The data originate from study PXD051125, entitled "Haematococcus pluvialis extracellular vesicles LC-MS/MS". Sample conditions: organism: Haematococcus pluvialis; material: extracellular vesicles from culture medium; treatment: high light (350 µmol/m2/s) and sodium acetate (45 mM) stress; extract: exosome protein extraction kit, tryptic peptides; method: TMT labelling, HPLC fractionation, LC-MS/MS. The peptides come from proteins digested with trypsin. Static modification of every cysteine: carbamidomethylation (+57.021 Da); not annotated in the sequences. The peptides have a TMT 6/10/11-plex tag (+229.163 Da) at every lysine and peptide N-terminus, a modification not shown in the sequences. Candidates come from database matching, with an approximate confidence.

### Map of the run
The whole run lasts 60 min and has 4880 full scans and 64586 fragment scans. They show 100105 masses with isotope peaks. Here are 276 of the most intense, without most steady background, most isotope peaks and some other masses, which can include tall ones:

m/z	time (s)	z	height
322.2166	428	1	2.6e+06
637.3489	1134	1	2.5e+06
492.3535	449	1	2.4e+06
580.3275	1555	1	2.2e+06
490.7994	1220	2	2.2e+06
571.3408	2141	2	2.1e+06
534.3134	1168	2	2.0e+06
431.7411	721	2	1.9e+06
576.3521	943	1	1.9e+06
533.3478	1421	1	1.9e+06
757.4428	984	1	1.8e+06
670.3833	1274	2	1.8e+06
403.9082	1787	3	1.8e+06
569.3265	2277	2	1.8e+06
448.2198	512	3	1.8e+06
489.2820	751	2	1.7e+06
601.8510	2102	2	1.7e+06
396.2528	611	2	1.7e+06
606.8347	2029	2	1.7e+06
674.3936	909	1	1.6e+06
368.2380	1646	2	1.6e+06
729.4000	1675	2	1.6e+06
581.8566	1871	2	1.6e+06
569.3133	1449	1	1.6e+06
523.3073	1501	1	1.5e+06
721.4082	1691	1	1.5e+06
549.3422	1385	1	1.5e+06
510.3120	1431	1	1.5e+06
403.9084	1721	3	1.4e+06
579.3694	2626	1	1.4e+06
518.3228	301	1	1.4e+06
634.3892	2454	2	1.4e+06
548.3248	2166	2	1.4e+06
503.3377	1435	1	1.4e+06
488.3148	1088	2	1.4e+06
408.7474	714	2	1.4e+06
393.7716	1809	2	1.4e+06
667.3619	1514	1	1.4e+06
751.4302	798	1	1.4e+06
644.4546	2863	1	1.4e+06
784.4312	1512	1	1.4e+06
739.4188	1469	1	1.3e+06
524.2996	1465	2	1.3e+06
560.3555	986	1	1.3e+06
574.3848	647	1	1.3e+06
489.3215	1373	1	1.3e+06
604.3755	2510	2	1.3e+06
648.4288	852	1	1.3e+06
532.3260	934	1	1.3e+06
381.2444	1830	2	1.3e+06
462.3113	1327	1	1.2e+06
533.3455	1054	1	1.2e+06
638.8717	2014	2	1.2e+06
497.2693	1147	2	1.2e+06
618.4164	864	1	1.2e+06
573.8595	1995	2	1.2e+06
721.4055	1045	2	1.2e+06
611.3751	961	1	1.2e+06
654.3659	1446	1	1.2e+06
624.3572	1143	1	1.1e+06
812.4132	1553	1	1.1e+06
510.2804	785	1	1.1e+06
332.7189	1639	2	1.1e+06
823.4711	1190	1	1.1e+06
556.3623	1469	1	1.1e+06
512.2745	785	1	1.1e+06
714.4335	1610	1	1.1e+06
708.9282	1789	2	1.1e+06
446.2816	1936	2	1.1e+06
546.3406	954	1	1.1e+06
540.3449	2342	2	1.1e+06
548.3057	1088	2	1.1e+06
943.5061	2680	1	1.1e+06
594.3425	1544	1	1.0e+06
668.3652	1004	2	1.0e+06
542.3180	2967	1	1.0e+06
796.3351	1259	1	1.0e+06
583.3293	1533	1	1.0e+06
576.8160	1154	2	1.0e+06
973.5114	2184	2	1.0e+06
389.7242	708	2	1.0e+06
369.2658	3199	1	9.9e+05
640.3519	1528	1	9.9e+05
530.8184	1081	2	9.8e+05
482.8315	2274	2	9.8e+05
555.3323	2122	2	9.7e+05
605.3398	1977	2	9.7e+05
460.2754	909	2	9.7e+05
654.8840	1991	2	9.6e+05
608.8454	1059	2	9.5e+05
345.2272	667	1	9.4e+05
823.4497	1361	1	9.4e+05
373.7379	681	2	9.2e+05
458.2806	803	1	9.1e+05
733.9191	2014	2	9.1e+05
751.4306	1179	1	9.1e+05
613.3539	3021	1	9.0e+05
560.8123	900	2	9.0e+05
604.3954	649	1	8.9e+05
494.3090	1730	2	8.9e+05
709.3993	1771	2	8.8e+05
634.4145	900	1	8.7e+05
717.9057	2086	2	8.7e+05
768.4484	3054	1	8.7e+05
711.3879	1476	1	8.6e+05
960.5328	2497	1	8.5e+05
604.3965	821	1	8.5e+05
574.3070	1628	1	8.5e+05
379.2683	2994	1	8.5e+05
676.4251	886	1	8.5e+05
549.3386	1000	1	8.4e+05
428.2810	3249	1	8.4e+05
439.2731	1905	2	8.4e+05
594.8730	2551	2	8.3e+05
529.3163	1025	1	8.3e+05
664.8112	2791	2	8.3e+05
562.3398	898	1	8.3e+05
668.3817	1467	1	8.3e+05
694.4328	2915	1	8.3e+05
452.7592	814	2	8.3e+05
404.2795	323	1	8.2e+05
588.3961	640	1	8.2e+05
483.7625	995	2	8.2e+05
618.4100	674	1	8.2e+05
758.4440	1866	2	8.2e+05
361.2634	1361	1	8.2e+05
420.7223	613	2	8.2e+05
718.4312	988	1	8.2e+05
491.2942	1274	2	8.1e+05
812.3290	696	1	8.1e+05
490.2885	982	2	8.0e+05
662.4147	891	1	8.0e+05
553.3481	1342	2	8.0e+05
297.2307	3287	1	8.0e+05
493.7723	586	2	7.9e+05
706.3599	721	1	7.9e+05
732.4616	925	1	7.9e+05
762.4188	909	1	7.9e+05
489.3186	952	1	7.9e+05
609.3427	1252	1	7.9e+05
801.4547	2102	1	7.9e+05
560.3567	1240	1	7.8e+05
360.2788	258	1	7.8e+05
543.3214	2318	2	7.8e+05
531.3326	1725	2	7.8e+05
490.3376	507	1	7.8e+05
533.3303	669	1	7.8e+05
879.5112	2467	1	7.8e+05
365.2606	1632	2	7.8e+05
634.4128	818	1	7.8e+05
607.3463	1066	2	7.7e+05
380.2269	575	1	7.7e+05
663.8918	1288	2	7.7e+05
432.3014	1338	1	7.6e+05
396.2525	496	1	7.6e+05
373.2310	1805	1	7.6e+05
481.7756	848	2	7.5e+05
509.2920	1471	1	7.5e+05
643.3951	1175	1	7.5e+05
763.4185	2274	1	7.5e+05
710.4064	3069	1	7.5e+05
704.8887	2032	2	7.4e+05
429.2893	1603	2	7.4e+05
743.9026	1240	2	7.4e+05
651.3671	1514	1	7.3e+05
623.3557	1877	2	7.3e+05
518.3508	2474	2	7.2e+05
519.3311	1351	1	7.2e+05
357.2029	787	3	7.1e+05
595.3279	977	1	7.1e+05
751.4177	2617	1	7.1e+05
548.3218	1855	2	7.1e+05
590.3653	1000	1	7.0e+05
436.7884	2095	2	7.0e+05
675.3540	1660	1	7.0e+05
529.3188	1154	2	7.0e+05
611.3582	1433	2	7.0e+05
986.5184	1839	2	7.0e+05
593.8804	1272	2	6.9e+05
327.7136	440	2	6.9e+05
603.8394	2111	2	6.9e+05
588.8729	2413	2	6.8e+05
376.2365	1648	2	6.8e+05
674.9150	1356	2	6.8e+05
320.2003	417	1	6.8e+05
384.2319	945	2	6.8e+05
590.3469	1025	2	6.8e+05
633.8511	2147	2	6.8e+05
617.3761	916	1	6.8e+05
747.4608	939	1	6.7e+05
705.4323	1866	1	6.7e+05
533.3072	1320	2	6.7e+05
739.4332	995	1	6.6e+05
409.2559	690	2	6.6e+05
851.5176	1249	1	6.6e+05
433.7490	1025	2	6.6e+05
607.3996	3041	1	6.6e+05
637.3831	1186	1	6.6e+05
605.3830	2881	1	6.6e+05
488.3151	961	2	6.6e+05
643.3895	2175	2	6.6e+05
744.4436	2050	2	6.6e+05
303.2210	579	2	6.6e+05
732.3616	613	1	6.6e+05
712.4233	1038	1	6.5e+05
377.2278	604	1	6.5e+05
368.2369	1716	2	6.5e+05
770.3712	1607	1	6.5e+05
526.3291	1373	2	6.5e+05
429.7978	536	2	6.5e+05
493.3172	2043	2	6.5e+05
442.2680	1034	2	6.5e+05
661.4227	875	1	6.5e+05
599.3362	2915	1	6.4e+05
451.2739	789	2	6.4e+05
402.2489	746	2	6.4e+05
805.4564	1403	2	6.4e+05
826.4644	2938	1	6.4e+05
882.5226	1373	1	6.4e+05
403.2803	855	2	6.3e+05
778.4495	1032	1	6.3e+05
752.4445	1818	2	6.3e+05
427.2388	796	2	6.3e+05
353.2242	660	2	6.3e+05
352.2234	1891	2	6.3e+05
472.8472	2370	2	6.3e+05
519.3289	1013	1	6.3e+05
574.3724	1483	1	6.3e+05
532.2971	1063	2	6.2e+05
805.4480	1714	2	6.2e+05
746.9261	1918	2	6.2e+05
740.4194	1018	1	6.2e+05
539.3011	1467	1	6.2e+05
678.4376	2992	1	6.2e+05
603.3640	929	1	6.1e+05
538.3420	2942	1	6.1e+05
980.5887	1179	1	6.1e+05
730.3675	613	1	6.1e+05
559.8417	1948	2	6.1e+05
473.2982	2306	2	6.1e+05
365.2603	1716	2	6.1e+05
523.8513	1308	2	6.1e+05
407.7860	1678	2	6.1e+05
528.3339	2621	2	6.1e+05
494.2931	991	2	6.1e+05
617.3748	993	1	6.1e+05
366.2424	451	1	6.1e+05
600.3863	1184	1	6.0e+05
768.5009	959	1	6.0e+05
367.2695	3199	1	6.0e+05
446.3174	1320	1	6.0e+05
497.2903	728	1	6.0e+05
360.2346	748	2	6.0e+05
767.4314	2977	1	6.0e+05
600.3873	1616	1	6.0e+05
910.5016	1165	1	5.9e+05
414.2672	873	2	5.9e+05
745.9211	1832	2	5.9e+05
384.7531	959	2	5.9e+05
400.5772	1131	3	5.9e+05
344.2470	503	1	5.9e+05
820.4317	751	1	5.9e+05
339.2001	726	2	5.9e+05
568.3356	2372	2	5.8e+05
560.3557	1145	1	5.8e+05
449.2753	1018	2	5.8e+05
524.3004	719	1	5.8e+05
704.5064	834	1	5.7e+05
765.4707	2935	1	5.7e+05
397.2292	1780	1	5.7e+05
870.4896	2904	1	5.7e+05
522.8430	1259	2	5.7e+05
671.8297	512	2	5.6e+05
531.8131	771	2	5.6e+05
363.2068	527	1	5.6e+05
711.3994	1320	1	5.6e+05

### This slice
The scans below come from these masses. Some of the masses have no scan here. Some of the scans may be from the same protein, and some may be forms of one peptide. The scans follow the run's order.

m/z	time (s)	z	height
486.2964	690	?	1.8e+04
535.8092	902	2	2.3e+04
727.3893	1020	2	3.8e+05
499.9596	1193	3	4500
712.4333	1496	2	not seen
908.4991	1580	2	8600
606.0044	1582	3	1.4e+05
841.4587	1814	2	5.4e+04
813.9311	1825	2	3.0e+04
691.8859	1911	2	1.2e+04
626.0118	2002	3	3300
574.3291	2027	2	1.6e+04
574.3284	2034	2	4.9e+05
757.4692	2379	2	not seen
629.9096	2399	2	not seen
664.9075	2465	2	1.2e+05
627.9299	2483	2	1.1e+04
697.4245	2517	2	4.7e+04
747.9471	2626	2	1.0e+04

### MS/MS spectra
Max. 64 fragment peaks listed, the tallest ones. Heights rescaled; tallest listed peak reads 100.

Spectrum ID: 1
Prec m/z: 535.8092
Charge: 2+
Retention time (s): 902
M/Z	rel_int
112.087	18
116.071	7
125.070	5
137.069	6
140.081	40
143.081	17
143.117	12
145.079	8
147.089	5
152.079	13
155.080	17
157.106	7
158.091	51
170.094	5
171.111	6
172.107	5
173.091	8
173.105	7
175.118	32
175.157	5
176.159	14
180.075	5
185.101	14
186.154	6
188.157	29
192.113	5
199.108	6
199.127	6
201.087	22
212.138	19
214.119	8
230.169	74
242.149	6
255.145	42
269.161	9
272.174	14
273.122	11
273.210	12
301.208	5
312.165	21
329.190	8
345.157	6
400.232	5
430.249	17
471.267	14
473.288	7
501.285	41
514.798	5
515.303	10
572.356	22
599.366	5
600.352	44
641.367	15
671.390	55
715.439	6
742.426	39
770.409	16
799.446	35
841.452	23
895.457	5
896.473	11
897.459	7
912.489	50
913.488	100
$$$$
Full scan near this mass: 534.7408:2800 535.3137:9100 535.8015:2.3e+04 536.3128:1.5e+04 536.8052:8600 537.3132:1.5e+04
Candidates:
1. AEAVAAGPR 0.99
Fragment assignments: y1 (175.118) | y2 (272.174) | y3 (329.190) | y4 (400.232) | y5 (471.267) | y7 (641.367) | y8 (770.409) | b1 (301.208) | b2 (430.249) | b3 (501.285) | b4 (600.352) | b5 (671.390) | b6 (742.426) | b7 (799.446) | y1-H2O (157.106) | y1-NH3 (158.091) | y2-NH3 (255.145) | y3-NH3 (312.165) | a1 (273.210) | a3 (473.288) | a4 (572.356) | int(AA) (143.081) | int(AV-CO) (143.117) | int(GP) (155.080) | int(AV) (171.111) | int(EA-CO) (173.091) | int(EA) (201.087) | int(AVA) (242.149) | immonium R-NH3 (112.087) | tag ion (230.169)

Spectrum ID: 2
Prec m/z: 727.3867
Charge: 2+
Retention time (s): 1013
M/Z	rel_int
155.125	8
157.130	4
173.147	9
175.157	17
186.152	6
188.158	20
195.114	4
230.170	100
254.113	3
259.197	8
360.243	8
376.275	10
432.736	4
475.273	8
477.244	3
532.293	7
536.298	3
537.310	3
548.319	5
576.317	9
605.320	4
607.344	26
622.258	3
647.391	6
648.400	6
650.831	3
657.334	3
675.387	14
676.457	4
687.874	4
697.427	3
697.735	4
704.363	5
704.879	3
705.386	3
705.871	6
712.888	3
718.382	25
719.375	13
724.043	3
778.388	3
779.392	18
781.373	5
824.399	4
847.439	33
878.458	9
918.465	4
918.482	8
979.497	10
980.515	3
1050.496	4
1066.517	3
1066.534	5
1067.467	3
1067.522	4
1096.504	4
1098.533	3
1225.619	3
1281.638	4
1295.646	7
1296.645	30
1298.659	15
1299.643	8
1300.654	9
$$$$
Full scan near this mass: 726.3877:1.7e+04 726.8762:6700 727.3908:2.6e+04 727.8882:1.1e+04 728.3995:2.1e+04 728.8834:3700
Candidates:
1. GTSTVGDACK 0.99
Fragment assignments: y1 (376.275) | y2 (536.298) | y3 (607.344) | y5 (779.392) | y6 (878.458) | y7 (979.497) | y8 (1066.534) | b3 (475.273) | b4 (576.317) | b5 (675.387) | b7 (847.439) | b8 (918.465) | y4-H2O (704.363) | a1 (259.197) | a2 (360.243) | a4 (548.319) | a5 (647.391) | p-H2O++ (718.382) | tag ion (230.170)

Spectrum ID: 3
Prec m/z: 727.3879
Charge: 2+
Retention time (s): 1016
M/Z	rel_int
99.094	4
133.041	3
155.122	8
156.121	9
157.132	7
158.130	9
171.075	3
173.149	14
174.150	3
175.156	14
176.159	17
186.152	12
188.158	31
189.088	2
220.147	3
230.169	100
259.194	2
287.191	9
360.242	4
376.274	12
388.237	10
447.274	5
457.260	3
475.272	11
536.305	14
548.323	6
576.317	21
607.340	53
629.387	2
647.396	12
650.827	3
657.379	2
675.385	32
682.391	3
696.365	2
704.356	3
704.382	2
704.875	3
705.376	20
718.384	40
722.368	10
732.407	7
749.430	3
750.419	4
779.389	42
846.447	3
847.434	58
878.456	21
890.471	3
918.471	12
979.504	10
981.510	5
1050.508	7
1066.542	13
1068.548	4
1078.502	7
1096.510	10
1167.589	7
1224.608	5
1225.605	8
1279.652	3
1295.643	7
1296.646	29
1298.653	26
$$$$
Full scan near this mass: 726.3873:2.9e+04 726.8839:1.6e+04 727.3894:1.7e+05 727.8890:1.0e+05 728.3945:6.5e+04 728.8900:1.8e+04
Same precursor as scan 2 and at about the same time. Recurring here: that scan's b8, y1, y2, y3, y5, y6, y7 and y8.
Candidates:
1. GTSTVGDACK 0.99
Fragment assignments: y1 (376.274) | y2 (536.305) | y3 (607.340) | y4 (722.368) | y5 (779.389) | y6 (878.456) | y7 (979.504) | y8 (1066.542) | y9 (1167.589) | b1 (287.191) | b2 (388.237) | b3 (475.272) | b4 (576.317) | b5 (675.385) | b6 (732.407) | b7 (847.434) | b8 (918.471) | b9 (1078.502) | y4-H2O (704.356) | b3-H2O (457.260) | b5-H2O (657.379) | a1 (259.194) | a2 (360.242) | a3 (447.274) | a4 (548.323) | a8 (890.471) | a9 (1050.508) | p-H2O++ (718.384) | int(TS-H2O) (171.075) | int(TS) (189.088) | immonium C(cam) (133.041) | tag ion (230.169)

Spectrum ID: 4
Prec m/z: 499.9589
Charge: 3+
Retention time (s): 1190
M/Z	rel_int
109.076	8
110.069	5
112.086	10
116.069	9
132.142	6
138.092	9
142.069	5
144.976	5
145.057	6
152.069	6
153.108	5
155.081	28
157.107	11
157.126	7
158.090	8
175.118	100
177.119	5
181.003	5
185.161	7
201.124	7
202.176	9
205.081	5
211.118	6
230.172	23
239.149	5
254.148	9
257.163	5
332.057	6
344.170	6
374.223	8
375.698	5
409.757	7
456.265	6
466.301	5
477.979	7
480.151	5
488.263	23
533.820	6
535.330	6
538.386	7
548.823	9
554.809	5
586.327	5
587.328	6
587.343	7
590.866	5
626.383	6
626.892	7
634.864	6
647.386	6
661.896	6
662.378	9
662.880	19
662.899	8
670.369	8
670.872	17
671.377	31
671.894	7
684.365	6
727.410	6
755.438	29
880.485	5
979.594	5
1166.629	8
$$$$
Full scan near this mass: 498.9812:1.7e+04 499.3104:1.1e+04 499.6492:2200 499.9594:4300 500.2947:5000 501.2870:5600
Candidates:
1. SGNVRPGVVIDR 0.90
Fragment assignments: y1 (175.118) | y7 (755.438) | b2 (374.223) | b3 (488.263) | b4 (587.328) | b11++ (662.378) | y1-H2O (157.107) | y1-NH3 (158.090) | b7-NH3 (880.485) | int(PGV) (254.148) | int(PGVVI) (466.301) | immonium R-NH3 (112.086)

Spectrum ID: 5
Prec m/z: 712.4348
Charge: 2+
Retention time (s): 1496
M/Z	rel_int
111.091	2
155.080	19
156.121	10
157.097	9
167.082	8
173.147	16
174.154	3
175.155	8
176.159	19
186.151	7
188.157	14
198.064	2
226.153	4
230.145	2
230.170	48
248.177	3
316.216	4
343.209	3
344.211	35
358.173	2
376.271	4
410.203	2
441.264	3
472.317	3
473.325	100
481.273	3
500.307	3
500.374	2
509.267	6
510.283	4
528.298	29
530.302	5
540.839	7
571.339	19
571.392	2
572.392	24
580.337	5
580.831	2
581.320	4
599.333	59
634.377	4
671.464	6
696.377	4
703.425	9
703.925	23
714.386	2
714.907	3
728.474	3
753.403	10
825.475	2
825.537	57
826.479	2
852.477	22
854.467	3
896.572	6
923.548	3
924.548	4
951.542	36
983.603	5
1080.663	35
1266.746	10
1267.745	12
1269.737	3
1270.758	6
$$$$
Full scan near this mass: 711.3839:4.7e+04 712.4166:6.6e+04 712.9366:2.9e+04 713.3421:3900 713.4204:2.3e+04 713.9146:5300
Candidates:
1. NPSAPGVVPK 0.99
Fragment assignments: y1 (376.271) | y2 (473.325) | y3 (572.392) | y4 (671.464) | y5 (728.474) | y6 (825.537) | y7 (896.572) | y8 (983.603) | y9 (1080.663) | y9++ (540.839) | b1 (344.211) | b2 (441.264) | b3 (528.298) | b4 (599.333) | b5 (696.377) | b6 (753.403) | b7 (852.477) | b8 (951.542) | b3-H2O (510.283) | b4-H2O (581.320) | a1 (316.216) | a3 (500.307) | a4 (571.339) | a8 (923.548) | p-H2O++ (703.425) | p-NH3++ (703.925) | int(PG) (155.080) | int(GV) (157.097) | int(PSAPG) (410.203) | int(PSAPGV) (509.267) | tag ion (230.170)

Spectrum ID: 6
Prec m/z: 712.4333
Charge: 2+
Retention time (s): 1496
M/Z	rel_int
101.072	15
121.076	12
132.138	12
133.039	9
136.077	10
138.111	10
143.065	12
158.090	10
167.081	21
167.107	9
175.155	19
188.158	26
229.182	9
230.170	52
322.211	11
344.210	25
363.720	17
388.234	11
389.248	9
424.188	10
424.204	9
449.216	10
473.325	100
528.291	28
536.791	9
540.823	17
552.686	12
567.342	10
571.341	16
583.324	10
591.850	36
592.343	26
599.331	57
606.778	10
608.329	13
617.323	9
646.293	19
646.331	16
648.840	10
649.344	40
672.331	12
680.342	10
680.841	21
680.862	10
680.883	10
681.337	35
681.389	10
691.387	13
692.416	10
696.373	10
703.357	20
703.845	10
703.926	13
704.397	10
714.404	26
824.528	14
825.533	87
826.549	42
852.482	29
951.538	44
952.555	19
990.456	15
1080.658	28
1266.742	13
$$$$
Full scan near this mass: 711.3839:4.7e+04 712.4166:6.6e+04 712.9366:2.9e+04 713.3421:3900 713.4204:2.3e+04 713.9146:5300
Same precursor as scan 5 and at about the same time. Shared peaks include scan 5's b3, b4, b5, b7, b8, y2, y6 and y9.
Candidates:
1. NPSAPGVVPK 0.98
Fragment assignments: y2 (473.325) | y6 (825.533) | y9 (1080.658) | y9++ (540.823) | b1 (344.210) | b3 (528.291) | b4 (599.331) | b5 (696.373) | b7 (852.482) | b8 (951.538) | p-NH3++ (703.926) | tag ion (230.170)

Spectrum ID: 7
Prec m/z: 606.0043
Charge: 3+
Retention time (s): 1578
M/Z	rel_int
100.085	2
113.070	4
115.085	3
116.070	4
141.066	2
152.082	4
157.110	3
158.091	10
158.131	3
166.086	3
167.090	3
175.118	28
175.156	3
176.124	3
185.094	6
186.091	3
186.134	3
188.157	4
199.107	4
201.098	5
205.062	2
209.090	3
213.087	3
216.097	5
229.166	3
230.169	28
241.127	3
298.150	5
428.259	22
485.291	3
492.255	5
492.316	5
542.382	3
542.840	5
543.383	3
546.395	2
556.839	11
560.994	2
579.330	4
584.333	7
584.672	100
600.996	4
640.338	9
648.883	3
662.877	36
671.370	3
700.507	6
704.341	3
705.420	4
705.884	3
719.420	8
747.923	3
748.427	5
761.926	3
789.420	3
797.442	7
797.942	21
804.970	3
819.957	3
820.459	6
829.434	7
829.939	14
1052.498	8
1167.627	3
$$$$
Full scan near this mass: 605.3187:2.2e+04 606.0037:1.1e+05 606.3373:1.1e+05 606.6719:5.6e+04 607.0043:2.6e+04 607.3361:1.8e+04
Candidates:
1. LKPGEEPDIGM(+15.99)R 0.99
Fragment assignments: y1 (175.118) | y4 (492.255) | y6 (704.341) | b2 (700.507) | b5++ (492.316) | b6++ (556.839) | b8++ (662.877) | b9++ (719.420) | b10++ (747.923) | y1-NH3 (158.091) | y4-CH4SO (428.259) | y6-CH4SO (640.338) | y10-CH4SO (1052.498) | p-CH4SO+++ (584.672) | tag ion (230.169) | b10++ iso1 (748.427)

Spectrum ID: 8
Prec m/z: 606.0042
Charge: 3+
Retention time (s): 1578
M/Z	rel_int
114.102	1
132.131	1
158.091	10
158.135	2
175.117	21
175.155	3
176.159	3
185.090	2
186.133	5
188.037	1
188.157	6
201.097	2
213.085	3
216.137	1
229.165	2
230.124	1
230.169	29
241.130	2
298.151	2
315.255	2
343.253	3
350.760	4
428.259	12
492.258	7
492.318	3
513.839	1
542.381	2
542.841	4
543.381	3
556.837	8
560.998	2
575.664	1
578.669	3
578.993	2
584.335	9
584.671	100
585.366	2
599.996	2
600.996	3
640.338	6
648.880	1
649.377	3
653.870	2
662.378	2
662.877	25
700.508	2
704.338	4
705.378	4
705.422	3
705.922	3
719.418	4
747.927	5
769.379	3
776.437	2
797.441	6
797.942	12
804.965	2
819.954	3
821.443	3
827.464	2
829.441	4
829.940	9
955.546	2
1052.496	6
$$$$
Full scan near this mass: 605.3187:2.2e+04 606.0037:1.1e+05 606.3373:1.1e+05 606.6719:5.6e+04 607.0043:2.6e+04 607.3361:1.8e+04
Same precursor as scan 7 and at about the same time. The peaks in common include that scan's b5++, b6++, b8++, b9++, b10++, y1, y4 and y6.
Candidates:
1. LKPGEEPDIGM(+15.99)R 0.99
Fragment assignments: y1 (175.117) | y4 (492.258) | y6 (704.338) | b1 (343.253) | b2 (700.508) | b2++ (350.760) | b5++ (492.318) | b6++ (556.837) | b8++ (662.877) | b9++ (719.418) | b10++ (747.927) | b11++ (821.443) | y1-NH3 (158.091) | y4-CH4SO (428.259) | y6-CH4SO (640.338) | y7-CH4SO (769.379) | y10-CH4SO (1052.496) | b8-H2O++ (653.870) | a1 (315.255) | p-CH4SO+++ (584.671) | p-H2O+++ (599.996) | tag ion (230.169)

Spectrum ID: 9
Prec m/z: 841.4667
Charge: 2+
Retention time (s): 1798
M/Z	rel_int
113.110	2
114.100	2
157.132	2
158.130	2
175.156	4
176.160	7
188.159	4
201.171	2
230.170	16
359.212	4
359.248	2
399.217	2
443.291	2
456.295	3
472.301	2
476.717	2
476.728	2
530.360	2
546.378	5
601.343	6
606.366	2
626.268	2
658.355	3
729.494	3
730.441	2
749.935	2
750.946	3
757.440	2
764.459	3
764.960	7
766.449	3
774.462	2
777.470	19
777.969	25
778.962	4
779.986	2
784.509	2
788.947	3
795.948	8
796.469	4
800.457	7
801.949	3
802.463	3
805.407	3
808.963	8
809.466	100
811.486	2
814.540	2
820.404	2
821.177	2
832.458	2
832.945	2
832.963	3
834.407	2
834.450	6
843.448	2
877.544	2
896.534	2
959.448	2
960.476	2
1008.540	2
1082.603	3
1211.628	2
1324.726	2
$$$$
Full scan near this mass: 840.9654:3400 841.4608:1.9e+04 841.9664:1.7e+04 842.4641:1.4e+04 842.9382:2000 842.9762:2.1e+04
Candidates:
1. EIEGM(+15.99)M(+15.99)AIVAK 0.90
Fragment assignments: y3 (546.378) | y6 (877.544) | b1 (359.212) | b2 (472.301) | b3 (601.343) | b4 (658.355) | b5 (805.407) | y1-NH3 (359.248) | p-H2O++ (832.458) | p-NH3++ (832.945) | tag ion (230.170) | p-H2O++ iso1 (832.963)

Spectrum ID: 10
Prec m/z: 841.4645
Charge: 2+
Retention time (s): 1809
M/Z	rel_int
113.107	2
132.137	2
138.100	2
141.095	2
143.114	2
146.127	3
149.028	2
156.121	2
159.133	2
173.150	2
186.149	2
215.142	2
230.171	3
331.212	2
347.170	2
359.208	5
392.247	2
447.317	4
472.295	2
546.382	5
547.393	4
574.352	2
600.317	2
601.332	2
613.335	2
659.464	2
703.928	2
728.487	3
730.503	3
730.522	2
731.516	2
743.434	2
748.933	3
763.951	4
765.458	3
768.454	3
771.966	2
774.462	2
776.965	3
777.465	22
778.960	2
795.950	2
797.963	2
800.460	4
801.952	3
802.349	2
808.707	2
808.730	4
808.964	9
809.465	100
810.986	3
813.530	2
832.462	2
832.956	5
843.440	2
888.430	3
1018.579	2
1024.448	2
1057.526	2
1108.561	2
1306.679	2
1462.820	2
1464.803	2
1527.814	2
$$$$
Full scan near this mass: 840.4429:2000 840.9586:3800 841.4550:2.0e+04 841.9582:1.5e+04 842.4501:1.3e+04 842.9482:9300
Same precursor as scan 9 and at about the same time. Shared peaks include scan 9's b1, b2, b3 and y3.
Candidates:
1. EIEGM(+15.99)M(+15.99)AIVAK 0.90
Fragment assignments: y2 (447.317) | y3 (546.382) | y4 (659.464) | y5 (730.503) | b1 (359.208) | b2 (472.295) | b3 (601.332) | b10 (1306.679) | b6-CH4SO (888.430) | a1 (331.212) | p-CH4SO++ (809.465) | p-H2O++ (832.462) | p-NH3++ (832.956) | tag ion (230.171)

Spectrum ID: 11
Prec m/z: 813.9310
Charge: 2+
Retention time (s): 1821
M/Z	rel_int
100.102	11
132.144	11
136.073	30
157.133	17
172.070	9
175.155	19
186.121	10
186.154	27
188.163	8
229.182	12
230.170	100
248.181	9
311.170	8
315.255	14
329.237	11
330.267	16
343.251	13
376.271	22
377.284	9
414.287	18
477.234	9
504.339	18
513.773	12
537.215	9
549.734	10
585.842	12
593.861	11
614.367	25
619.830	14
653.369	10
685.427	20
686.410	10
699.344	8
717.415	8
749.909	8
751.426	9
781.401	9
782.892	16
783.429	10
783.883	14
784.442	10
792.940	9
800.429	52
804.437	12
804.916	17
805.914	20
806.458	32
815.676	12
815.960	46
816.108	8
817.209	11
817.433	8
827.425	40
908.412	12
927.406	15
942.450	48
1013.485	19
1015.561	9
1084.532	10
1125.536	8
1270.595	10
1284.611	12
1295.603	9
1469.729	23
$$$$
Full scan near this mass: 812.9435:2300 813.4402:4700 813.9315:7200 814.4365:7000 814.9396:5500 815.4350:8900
Candidates:
1. LAEAADYCQK 0.99
Fragment assignments: y1 (376.271) | y2 (504.339) | y4 (827.425) | y5 (942.450) | y6 (1013.485) | y7 (1084.532) | y9 (1284.611) | b1 (343.251) | b2 (414.287) | b4 (614.367) | b6 (800.429) | a1 (315.255) | p-H2O++ (804.916) | immonium Y (136.073) | tag ion (230.170)

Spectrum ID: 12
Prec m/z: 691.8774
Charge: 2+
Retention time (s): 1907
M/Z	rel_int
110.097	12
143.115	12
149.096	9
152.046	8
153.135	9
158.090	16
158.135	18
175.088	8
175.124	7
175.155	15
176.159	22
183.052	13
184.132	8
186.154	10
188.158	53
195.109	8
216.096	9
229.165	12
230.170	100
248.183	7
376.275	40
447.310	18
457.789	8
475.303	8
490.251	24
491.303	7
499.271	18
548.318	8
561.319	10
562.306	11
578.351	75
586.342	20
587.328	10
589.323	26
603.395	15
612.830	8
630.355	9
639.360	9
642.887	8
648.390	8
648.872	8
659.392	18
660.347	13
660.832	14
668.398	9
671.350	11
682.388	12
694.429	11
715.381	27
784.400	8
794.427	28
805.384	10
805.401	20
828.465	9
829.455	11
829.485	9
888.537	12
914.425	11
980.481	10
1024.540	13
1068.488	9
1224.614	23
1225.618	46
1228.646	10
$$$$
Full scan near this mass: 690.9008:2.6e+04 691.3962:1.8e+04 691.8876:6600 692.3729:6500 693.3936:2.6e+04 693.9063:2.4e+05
Candidates:
1. EMVTDMAK 0.99
Fragment assignments: y1 (376.275) | y2 (447.310) | y3 (578.351) | y5 (794.427) | y7 (1024.540) | b2 (490.251) | b3 (589.323) | b5 (805.401) | a3 (561.319) | tag ion (230.170)

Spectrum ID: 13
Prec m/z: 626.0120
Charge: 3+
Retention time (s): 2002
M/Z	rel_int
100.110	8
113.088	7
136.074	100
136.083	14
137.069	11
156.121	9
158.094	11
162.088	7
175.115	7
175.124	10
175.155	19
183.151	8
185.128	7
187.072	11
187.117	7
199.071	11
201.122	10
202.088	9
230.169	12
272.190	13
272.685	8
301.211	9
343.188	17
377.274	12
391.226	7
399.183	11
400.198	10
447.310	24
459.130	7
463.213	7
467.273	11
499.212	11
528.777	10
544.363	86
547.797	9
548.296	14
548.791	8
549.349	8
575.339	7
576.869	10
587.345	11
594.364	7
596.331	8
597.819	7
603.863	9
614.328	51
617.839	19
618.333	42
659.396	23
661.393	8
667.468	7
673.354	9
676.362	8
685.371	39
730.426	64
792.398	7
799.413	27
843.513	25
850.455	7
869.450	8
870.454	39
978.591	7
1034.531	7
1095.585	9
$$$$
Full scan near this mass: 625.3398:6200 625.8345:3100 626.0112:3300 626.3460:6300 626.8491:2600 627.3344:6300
Candidates:
1. APSEANAYLADPAK 0.99
Fragment assignments: y2 (447.310) | y3 (544.363) | y3++ (272.685) | y4 (659.396) | y5 (730.426) | y6 (843.513) | y9++ (596.331) | b1 (301.211) | b4 (614.328) | b5 (685.371) | b6 (799.413) | b7 (870.454) | b3-H2O (467.273) | int(LA) (185.128) | int(AD) (187.072) | int(PSEAN) (499.212) | immonium Y (136.074) | tag ion (230.169)

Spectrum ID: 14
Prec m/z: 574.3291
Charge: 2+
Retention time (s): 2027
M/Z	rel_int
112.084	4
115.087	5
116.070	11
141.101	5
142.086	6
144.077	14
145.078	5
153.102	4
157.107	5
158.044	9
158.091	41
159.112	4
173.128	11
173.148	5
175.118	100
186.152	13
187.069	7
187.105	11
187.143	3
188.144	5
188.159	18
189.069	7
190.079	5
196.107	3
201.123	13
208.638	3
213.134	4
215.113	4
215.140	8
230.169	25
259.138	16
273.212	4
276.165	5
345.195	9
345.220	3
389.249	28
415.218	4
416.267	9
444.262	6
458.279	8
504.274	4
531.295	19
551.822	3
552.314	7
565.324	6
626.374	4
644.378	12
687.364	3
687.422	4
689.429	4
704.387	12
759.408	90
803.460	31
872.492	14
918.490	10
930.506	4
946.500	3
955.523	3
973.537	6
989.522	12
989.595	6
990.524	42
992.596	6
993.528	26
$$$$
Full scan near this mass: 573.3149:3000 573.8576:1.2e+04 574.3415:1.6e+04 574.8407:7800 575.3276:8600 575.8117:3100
Candidates:
1. DVSLDLTR 0.99
Fragment assignments: y1 (175.118) | y2 (276.165) | y3 (389.249) | y4 (504.274) | y6 (704.387) | y7 (803.460) | b1 (345.195) | b2 (444.262) | b3 (531.295) | b4 (644.378) | b5 (759.408) | b6 (872.492) | b7 (973.537) | y1-H2O (157.107) | y1-NH3 (158.091) | y2-NH3 (259.138) | y6-NH3 (687.364) | b4-H2O (626.374) | b7-H2O (955.523) | a2 (416.267) | p-H2O++ (565.324) | int(VS-CO) (159.112) | int(SL-CO) (173.128) | int(VS) (187.105) | int(LT-CO) (187.143) | int(SL) (201.123) | int(LT) (215.140) | int(VSLD) (415.218) | tag ion (230.169)

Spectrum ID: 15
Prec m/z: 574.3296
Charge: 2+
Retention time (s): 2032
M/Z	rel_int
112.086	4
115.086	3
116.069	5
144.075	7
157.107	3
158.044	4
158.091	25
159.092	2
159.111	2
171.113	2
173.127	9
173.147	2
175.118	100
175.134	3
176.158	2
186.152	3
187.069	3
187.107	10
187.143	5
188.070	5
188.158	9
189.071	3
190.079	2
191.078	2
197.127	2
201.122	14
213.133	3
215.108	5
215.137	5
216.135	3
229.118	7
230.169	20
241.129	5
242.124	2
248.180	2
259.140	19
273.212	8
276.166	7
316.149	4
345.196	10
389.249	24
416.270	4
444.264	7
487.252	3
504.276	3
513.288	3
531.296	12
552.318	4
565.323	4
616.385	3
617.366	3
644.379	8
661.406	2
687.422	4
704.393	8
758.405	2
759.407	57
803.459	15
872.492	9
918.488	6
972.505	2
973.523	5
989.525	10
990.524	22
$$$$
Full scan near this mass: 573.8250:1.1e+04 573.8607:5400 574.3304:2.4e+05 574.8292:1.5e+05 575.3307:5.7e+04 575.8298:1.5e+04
Same precursor as scan 14 and at about the same time. Recurring here: scan 14's b5, b6, y1, y2, y3, y4, y6 and y7.
Candidates:
1. DVSLDLTR 0.99
Fragment assignments: y1 (175.118) | y2 (276.166) | y3 (389.249) | y4 (504.276) | y5 (617.366) | y6 (704.393) | y7 (803.459) | b1 (345.196) | b2 (444.264) | b3 (531.296) | b4 (644.379) | b5 (759.407) | b6 (872.492) | y1-H2O (157.107) | y1-NH3 (158.091) | y2-NH3 (259.140) | y4-NH3 (487.252) | b3-H2O (513.288) | a2 (416.270) | a4 (616.385) | p-H2O++ (565.323) | int(VS-CO) (159.111) | int(SL-CO) (173.127) | int(VS) (187.107) | int(LT-CO) (187.143) | int(LT-H2O) (197.127) | int(SL) (201.122) | int(LT) (215.137) | int(LD) (229.118) | int(SLD) (316.149) | immonium R-NH3 (112.086) | tag ion (230.169) | y1-NH3 iso1 (159.092)

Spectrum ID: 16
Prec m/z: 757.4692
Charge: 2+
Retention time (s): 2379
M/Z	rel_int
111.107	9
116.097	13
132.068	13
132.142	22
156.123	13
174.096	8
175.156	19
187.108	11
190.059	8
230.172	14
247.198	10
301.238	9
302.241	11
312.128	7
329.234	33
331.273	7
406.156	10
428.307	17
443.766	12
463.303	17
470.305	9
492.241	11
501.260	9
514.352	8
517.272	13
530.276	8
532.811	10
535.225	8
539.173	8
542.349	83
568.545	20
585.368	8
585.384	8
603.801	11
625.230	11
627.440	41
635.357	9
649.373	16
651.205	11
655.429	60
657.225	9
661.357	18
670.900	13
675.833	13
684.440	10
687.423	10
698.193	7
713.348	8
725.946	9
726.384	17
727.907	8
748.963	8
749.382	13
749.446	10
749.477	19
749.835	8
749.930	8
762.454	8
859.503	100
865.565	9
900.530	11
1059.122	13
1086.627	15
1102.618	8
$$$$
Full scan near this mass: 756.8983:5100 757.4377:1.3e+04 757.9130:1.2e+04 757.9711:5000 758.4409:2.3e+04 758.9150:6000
Candidates:
1. VVNIPLGSEK 0.98
Fragment assignments: y4 (649.373) | y5 (762.454) | y6 (859.503) | y8 (1086.627) | b1 (329.234) | b2 (428.307) | b3 (542.349) | b4 (655.429) | b6 (865.565) | a1 (301.238) | a3 (514.352) | p-NH3++ (748.963)

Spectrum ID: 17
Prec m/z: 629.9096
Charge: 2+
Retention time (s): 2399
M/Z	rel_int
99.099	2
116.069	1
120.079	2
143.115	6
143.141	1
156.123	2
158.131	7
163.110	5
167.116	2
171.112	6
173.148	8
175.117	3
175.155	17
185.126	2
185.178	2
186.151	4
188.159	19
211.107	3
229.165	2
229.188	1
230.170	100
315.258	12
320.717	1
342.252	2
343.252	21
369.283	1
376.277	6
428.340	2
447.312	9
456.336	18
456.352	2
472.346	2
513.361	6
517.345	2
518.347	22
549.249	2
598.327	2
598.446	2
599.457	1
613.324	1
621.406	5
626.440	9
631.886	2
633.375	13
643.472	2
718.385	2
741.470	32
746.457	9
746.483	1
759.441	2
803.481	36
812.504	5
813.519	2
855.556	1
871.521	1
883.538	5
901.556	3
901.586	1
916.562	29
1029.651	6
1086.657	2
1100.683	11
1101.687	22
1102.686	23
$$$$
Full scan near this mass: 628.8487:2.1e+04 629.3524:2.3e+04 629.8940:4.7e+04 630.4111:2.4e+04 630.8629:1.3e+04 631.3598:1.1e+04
Candidates:
1. IIGLDAAK 0.99
Fragment assignments: y1 (376.277) | y2 (447.312) | y3 (518.347) | y4 (633.375) | y5 (746.457) | y6 (803.481) | y7 (916.562) | b1 (343.252) | b2 (456.336) | b3 (513.361) | b4 (626.440) | b5 (741.470) | b6 (812.504) | b7 (883.538) | a1 (315.258) | a2 (428.340) | a4 (598.446) | int(IG-CO) (143.115) | int(IG) (171.112) | tag ion (230.170)

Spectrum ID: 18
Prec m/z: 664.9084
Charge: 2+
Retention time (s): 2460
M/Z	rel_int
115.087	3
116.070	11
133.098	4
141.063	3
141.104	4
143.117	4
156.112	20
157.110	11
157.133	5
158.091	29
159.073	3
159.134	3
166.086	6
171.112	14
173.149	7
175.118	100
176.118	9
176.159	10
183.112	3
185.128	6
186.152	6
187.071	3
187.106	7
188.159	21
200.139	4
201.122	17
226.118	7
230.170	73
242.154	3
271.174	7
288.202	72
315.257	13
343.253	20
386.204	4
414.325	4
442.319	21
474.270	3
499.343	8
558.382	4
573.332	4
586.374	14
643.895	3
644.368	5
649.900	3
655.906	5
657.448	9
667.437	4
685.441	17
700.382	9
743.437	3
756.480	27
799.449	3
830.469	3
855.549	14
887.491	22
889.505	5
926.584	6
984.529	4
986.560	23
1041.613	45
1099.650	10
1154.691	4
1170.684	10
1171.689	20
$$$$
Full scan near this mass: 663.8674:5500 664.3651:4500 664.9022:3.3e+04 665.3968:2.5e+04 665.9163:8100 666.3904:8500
Candidates:
1. LVGSVAVADLR 0.99
Fragment assignments: y1 (175.118) | y2 (288.202) | y4 (474.270) | y5 (573.332) | y6 (644.368) | y7 (743.437) | y8 (830.469) | y9 (887.491) | y10 (986.560) | b1 (343.253) | b2 (442.319) | b3 (499.343) | b4 (586.374) | b5 (685.441) | b6 (756.480) | b7 (855.549) | b8 (926.584) | b9 (1041.613) | b10 (1154.691) | y1-NH3 (158.091) | y2-NH3 (271.174) | y3-NH3 (386.204) | b5-H2O (667.437) | a1 (315.257) | a2 (414.325) | a4 (558.382) | a5 (657.448) | p-H2O++ (655.906) | int(VA-CO) (143.117) | int(VA) (171.112) | int(AD) (187.071) | int(SV) (187.106) | tag ion (230.170)

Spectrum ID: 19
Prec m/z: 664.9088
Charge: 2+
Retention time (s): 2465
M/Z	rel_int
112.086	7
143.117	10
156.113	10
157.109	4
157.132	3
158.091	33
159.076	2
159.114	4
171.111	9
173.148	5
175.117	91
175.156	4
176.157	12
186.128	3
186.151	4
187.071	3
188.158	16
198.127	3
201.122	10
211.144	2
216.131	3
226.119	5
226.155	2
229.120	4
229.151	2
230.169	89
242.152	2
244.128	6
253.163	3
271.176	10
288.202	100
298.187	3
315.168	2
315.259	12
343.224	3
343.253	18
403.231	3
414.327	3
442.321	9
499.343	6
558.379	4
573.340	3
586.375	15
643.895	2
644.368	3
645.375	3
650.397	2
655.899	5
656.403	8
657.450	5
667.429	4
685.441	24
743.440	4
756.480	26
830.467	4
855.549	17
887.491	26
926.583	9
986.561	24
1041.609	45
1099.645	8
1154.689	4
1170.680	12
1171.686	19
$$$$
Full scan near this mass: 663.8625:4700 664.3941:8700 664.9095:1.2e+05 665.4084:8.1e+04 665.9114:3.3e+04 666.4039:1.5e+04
Same precursor as scan 18 and at about the same time. Shared peaks include that scan's y1, y2, y5, y6, y7, y8, y9 and y10.
Candidates:
1. LVGSVAVADLR 0.99
Fragment assignments: y1 (175.117) | y2 (288.202) | y3 (403.231) | y5 (573.340) | y6 (644.368) | y7 (743.440) | y8 (830.467) | y9 (887.491) | y10 (986.561) | b1 (343.253) | b2 (442.321) | b3 (499.343) | b4 (586.375) | b5 (685.441) | b6 (756.480) | b7 (855.549) | b8 (926.583) | b9 (1041.609) | b10 (1154.689) | y1-H2O (157.109) | y1-NH3 (158.091) | y2-NH3 (271.176) | b5-H2O (667.429) | a1 (315.259) | a2 (414.327) | a4 (558.379) | a5 (657.450) | p-H2O++ (655.899) | int(VA-CO) (143.117) | int(AD-CO) (159.076) | int(VA) (171.111) | int(AD) (187.071) | int(VGS-H2O) (226.119) | int(VGS) (244.128) | immonium R-NH3 (112.086) | tag ion (230.169) | p-H2O++ iso1 (656.403)

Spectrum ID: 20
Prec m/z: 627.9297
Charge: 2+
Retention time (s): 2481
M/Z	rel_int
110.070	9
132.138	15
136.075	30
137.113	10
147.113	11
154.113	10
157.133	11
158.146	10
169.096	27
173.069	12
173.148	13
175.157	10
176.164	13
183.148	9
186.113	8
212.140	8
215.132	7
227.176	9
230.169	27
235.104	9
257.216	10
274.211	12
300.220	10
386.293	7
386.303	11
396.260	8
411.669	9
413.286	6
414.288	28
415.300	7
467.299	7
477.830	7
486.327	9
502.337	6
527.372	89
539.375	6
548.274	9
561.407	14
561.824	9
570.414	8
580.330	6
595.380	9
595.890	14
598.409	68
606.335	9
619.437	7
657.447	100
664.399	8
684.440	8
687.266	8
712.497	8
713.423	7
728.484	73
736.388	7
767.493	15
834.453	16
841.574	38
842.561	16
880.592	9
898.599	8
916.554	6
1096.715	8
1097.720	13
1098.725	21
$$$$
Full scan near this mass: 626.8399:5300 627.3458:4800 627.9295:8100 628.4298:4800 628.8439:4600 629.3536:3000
Candidates:
1. ALLAPALK 0.90
Fragment assignments: y4 (657.447) | y5 (728.484) | y6 (841.574) | y7++ (477.830) | b2 (414.288) | b3 (527.372) | b4 (598.409) | a2 (386.293) | a4 (570.414) | int(AP) (169.096) | int(LL) (227.176) | tag ion (230.169)

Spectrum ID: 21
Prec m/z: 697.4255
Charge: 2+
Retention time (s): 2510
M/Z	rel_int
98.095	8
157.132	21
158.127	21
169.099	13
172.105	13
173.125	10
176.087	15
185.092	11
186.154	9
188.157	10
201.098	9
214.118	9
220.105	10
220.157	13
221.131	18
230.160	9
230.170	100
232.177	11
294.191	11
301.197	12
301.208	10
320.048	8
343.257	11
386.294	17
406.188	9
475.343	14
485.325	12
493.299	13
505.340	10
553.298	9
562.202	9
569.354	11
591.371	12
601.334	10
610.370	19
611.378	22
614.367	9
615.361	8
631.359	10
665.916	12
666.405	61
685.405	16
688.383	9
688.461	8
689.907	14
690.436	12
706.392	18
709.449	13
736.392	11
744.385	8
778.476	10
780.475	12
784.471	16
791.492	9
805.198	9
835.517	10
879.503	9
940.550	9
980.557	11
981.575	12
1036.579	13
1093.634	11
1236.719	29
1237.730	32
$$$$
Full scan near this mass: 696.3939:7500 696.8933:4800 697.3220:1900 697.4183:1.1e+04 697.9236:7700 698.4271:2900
Candidates:
1. ALAEAVSFK 0.99
Fragment assignments: y3 (610.370) | y4 (709.449) | y5 (780.475) | y7 (980.557) | y8 (1093.634) | b1 (301.208) | b3 (485.325) | b4 (614.367) | b5 (685.405) | b6 (784.471) | a2 (386.294) | tag ion (230.170)

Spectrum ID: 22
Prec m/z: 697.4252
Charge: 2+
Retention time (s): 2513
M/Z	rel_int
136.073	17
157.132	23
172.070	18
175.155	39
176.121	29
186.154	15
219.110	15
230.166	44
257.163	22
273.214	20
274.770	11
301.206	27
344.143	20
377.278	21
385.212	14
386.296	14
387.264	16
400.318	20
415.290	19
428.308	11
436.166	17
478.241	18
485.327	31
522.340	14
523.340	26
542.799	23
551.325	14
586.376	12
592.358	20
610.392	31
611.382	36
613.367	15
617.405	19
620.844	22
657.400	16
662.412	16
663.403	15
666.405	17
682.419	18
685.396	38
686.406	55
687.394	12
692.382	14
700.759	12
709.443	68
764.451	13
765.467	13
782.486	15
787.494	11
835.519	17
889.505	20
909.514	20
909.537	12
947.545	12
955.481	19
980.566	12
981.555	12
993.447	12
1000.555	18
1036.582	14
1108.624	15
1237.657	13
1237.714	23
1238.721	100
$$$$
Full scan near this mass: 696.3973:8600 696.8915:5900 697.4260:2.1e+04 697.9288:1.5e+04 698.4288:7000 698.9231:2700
Same precursor as scan 21 and at about the same time. Shared peaks include that scan's b1, b3, b5, y4 and y7.
Candidates:
1. ALAEAVSFK 0.95
Fragment assignments: y2 (523.340) | y4 (709.443) | y6 (909.514) | y7 (980.566) | b1 (301.206) | b3 (485.327) | b5 (685.396) | y3-H2O (592.358) | b8-H2O (1000.555) | a1 (273.214) | a2 (386.296)

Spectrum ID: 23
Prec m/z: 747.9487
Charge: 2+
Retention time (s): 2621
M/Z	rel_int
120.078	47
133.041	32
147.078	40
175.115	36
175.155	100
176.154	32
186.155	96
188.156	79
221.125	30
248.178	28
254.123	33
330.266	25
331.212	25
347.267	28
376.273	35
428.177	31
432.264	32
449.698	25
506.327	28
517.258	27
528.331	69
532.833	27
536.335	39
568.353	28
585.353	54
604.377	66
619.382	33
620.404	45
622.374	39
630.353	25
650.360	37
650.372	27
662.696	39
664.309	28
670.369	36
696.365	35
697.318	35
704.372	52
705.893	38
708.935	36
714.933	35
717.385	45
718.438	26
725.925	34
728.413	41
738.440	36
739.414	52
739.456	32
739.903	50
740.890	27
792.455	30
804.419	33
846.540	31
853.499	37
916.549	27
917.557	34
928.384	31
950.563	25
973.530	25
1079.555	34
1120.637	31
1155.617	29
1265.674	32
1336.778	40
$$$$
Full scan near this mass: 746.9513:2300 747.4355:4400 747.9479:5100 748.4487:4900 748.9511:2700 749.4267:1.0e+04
Candidates:
1. TTFAQLVEK 0.65
2. anything else 0.35
Fragment assignments: y1 (376.273) | y3 (604.377) | y6 (916.549) | b1 (331.212) | b2 (432.264) | b4 (650.372) | b7-NH3 (973.530) | a4 (622.374) | immonium F (120.078)

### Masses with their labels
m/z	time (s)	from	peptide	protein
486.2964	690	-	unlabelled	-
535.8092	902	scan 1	AEAVAAGPR	Uncharacterized protein (A0A699YI11)
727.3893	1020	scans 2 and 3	GTSTVGDACK	CBS domain-containing protein (A0A699YMF9)
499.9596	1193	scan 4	SGNVRPGVVIDR	Piwi domain-containing protein (A0A6A0A453)
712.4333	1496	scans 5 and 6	NPSAPGVVPK	Piwi domain-containing protein (A0A6A0A453)
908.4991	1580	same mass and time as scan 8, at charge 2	LKPGEEPDIGM(+15.99)R	Uncharacterized protein (A0A699YI11)
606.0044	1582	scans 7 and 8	LKPGEEPDIGM(+15.99)R	Uncharacterized protein (A0A699YI11)
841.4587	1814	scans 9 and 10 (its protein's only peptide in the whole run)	EIEGM(+15.99)M(+15.99)AIVAK	NAD(P)-bd_dom domain-containing protein (A0A699ZF04) (rests on one peptide)
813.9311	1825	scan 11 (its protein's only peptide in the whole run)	LAEAADYCQK	starch synthase (A0A699ZG56) (rests on one peptide)
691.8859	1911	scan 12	EMVTDMAK	Piwi domain-containing protein (A0A6A0A453)
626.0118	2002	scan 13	APSEANAYLADPAK	UBA_e1_C domain-containing protein (A0A699YHM8)
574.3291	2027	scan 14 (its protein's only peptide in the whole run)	DVSLDLTR	Uncharacterized protein (A0A6A0AH54) (rests on one peptide)
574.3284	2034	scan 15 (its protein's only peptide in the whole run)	DVSLDLTR	Uncharacterized protein (A0A6A0AH54) (rests on one peptide)
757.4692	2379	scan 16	VVNIPLGSEK	CBS domain-containing protein (A0A699YMF9)
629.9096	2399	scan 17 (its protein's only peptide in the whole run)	IIGLDAAK	S1 motif domain-containing protein (A0A699Z1Y3) (rests on one peptide)
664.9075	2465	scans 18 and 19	LVGSVAVADLR	CBS domain-containing protein (A0A699YMF9)
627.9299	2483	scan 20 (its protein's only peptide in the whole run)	ALLAPALK	Protein MOR1 (A0A699Z2F1) (rests on one peptide)
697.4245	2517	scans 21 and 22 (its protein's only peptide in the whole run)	ALAEAVSFK	Nucleotide-diphospho-sugar transferase domain-containing protein (A0A699ZEM3) (rests on one peptide)
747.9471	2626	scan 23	TTFAQLVEK (uncertain)	CBS domain-containing protein (A0A699YMF9), if the peptide is right

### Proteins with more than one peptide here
- Scans 1, 7 and 8: 2 peptides of Uncharacterized protein (HaLaN_04198, A0A699YI11, Haematococcus lacustris). These scans cover residues 109-129 of its 171 residues.
- Scans 2, 3, 16, 18 and 19: 3 peptides of CBS domain-containing protein (HaLaN_02028, A0A699YMF9, Haematococcus lacustris). These scans cover residues 36-45, 177-186 and 262-272 of its 1035 residues. Scan 23 may belong here too.
- Scans 4, 5, 6 and 12: 3 peptides of Piwi domain-containing protein (HaLaN_25639, A0A6A0A453, Haematococcus lacustris). These scans cover residues 128-137, 199-206 and 292-303 of its 350 residues.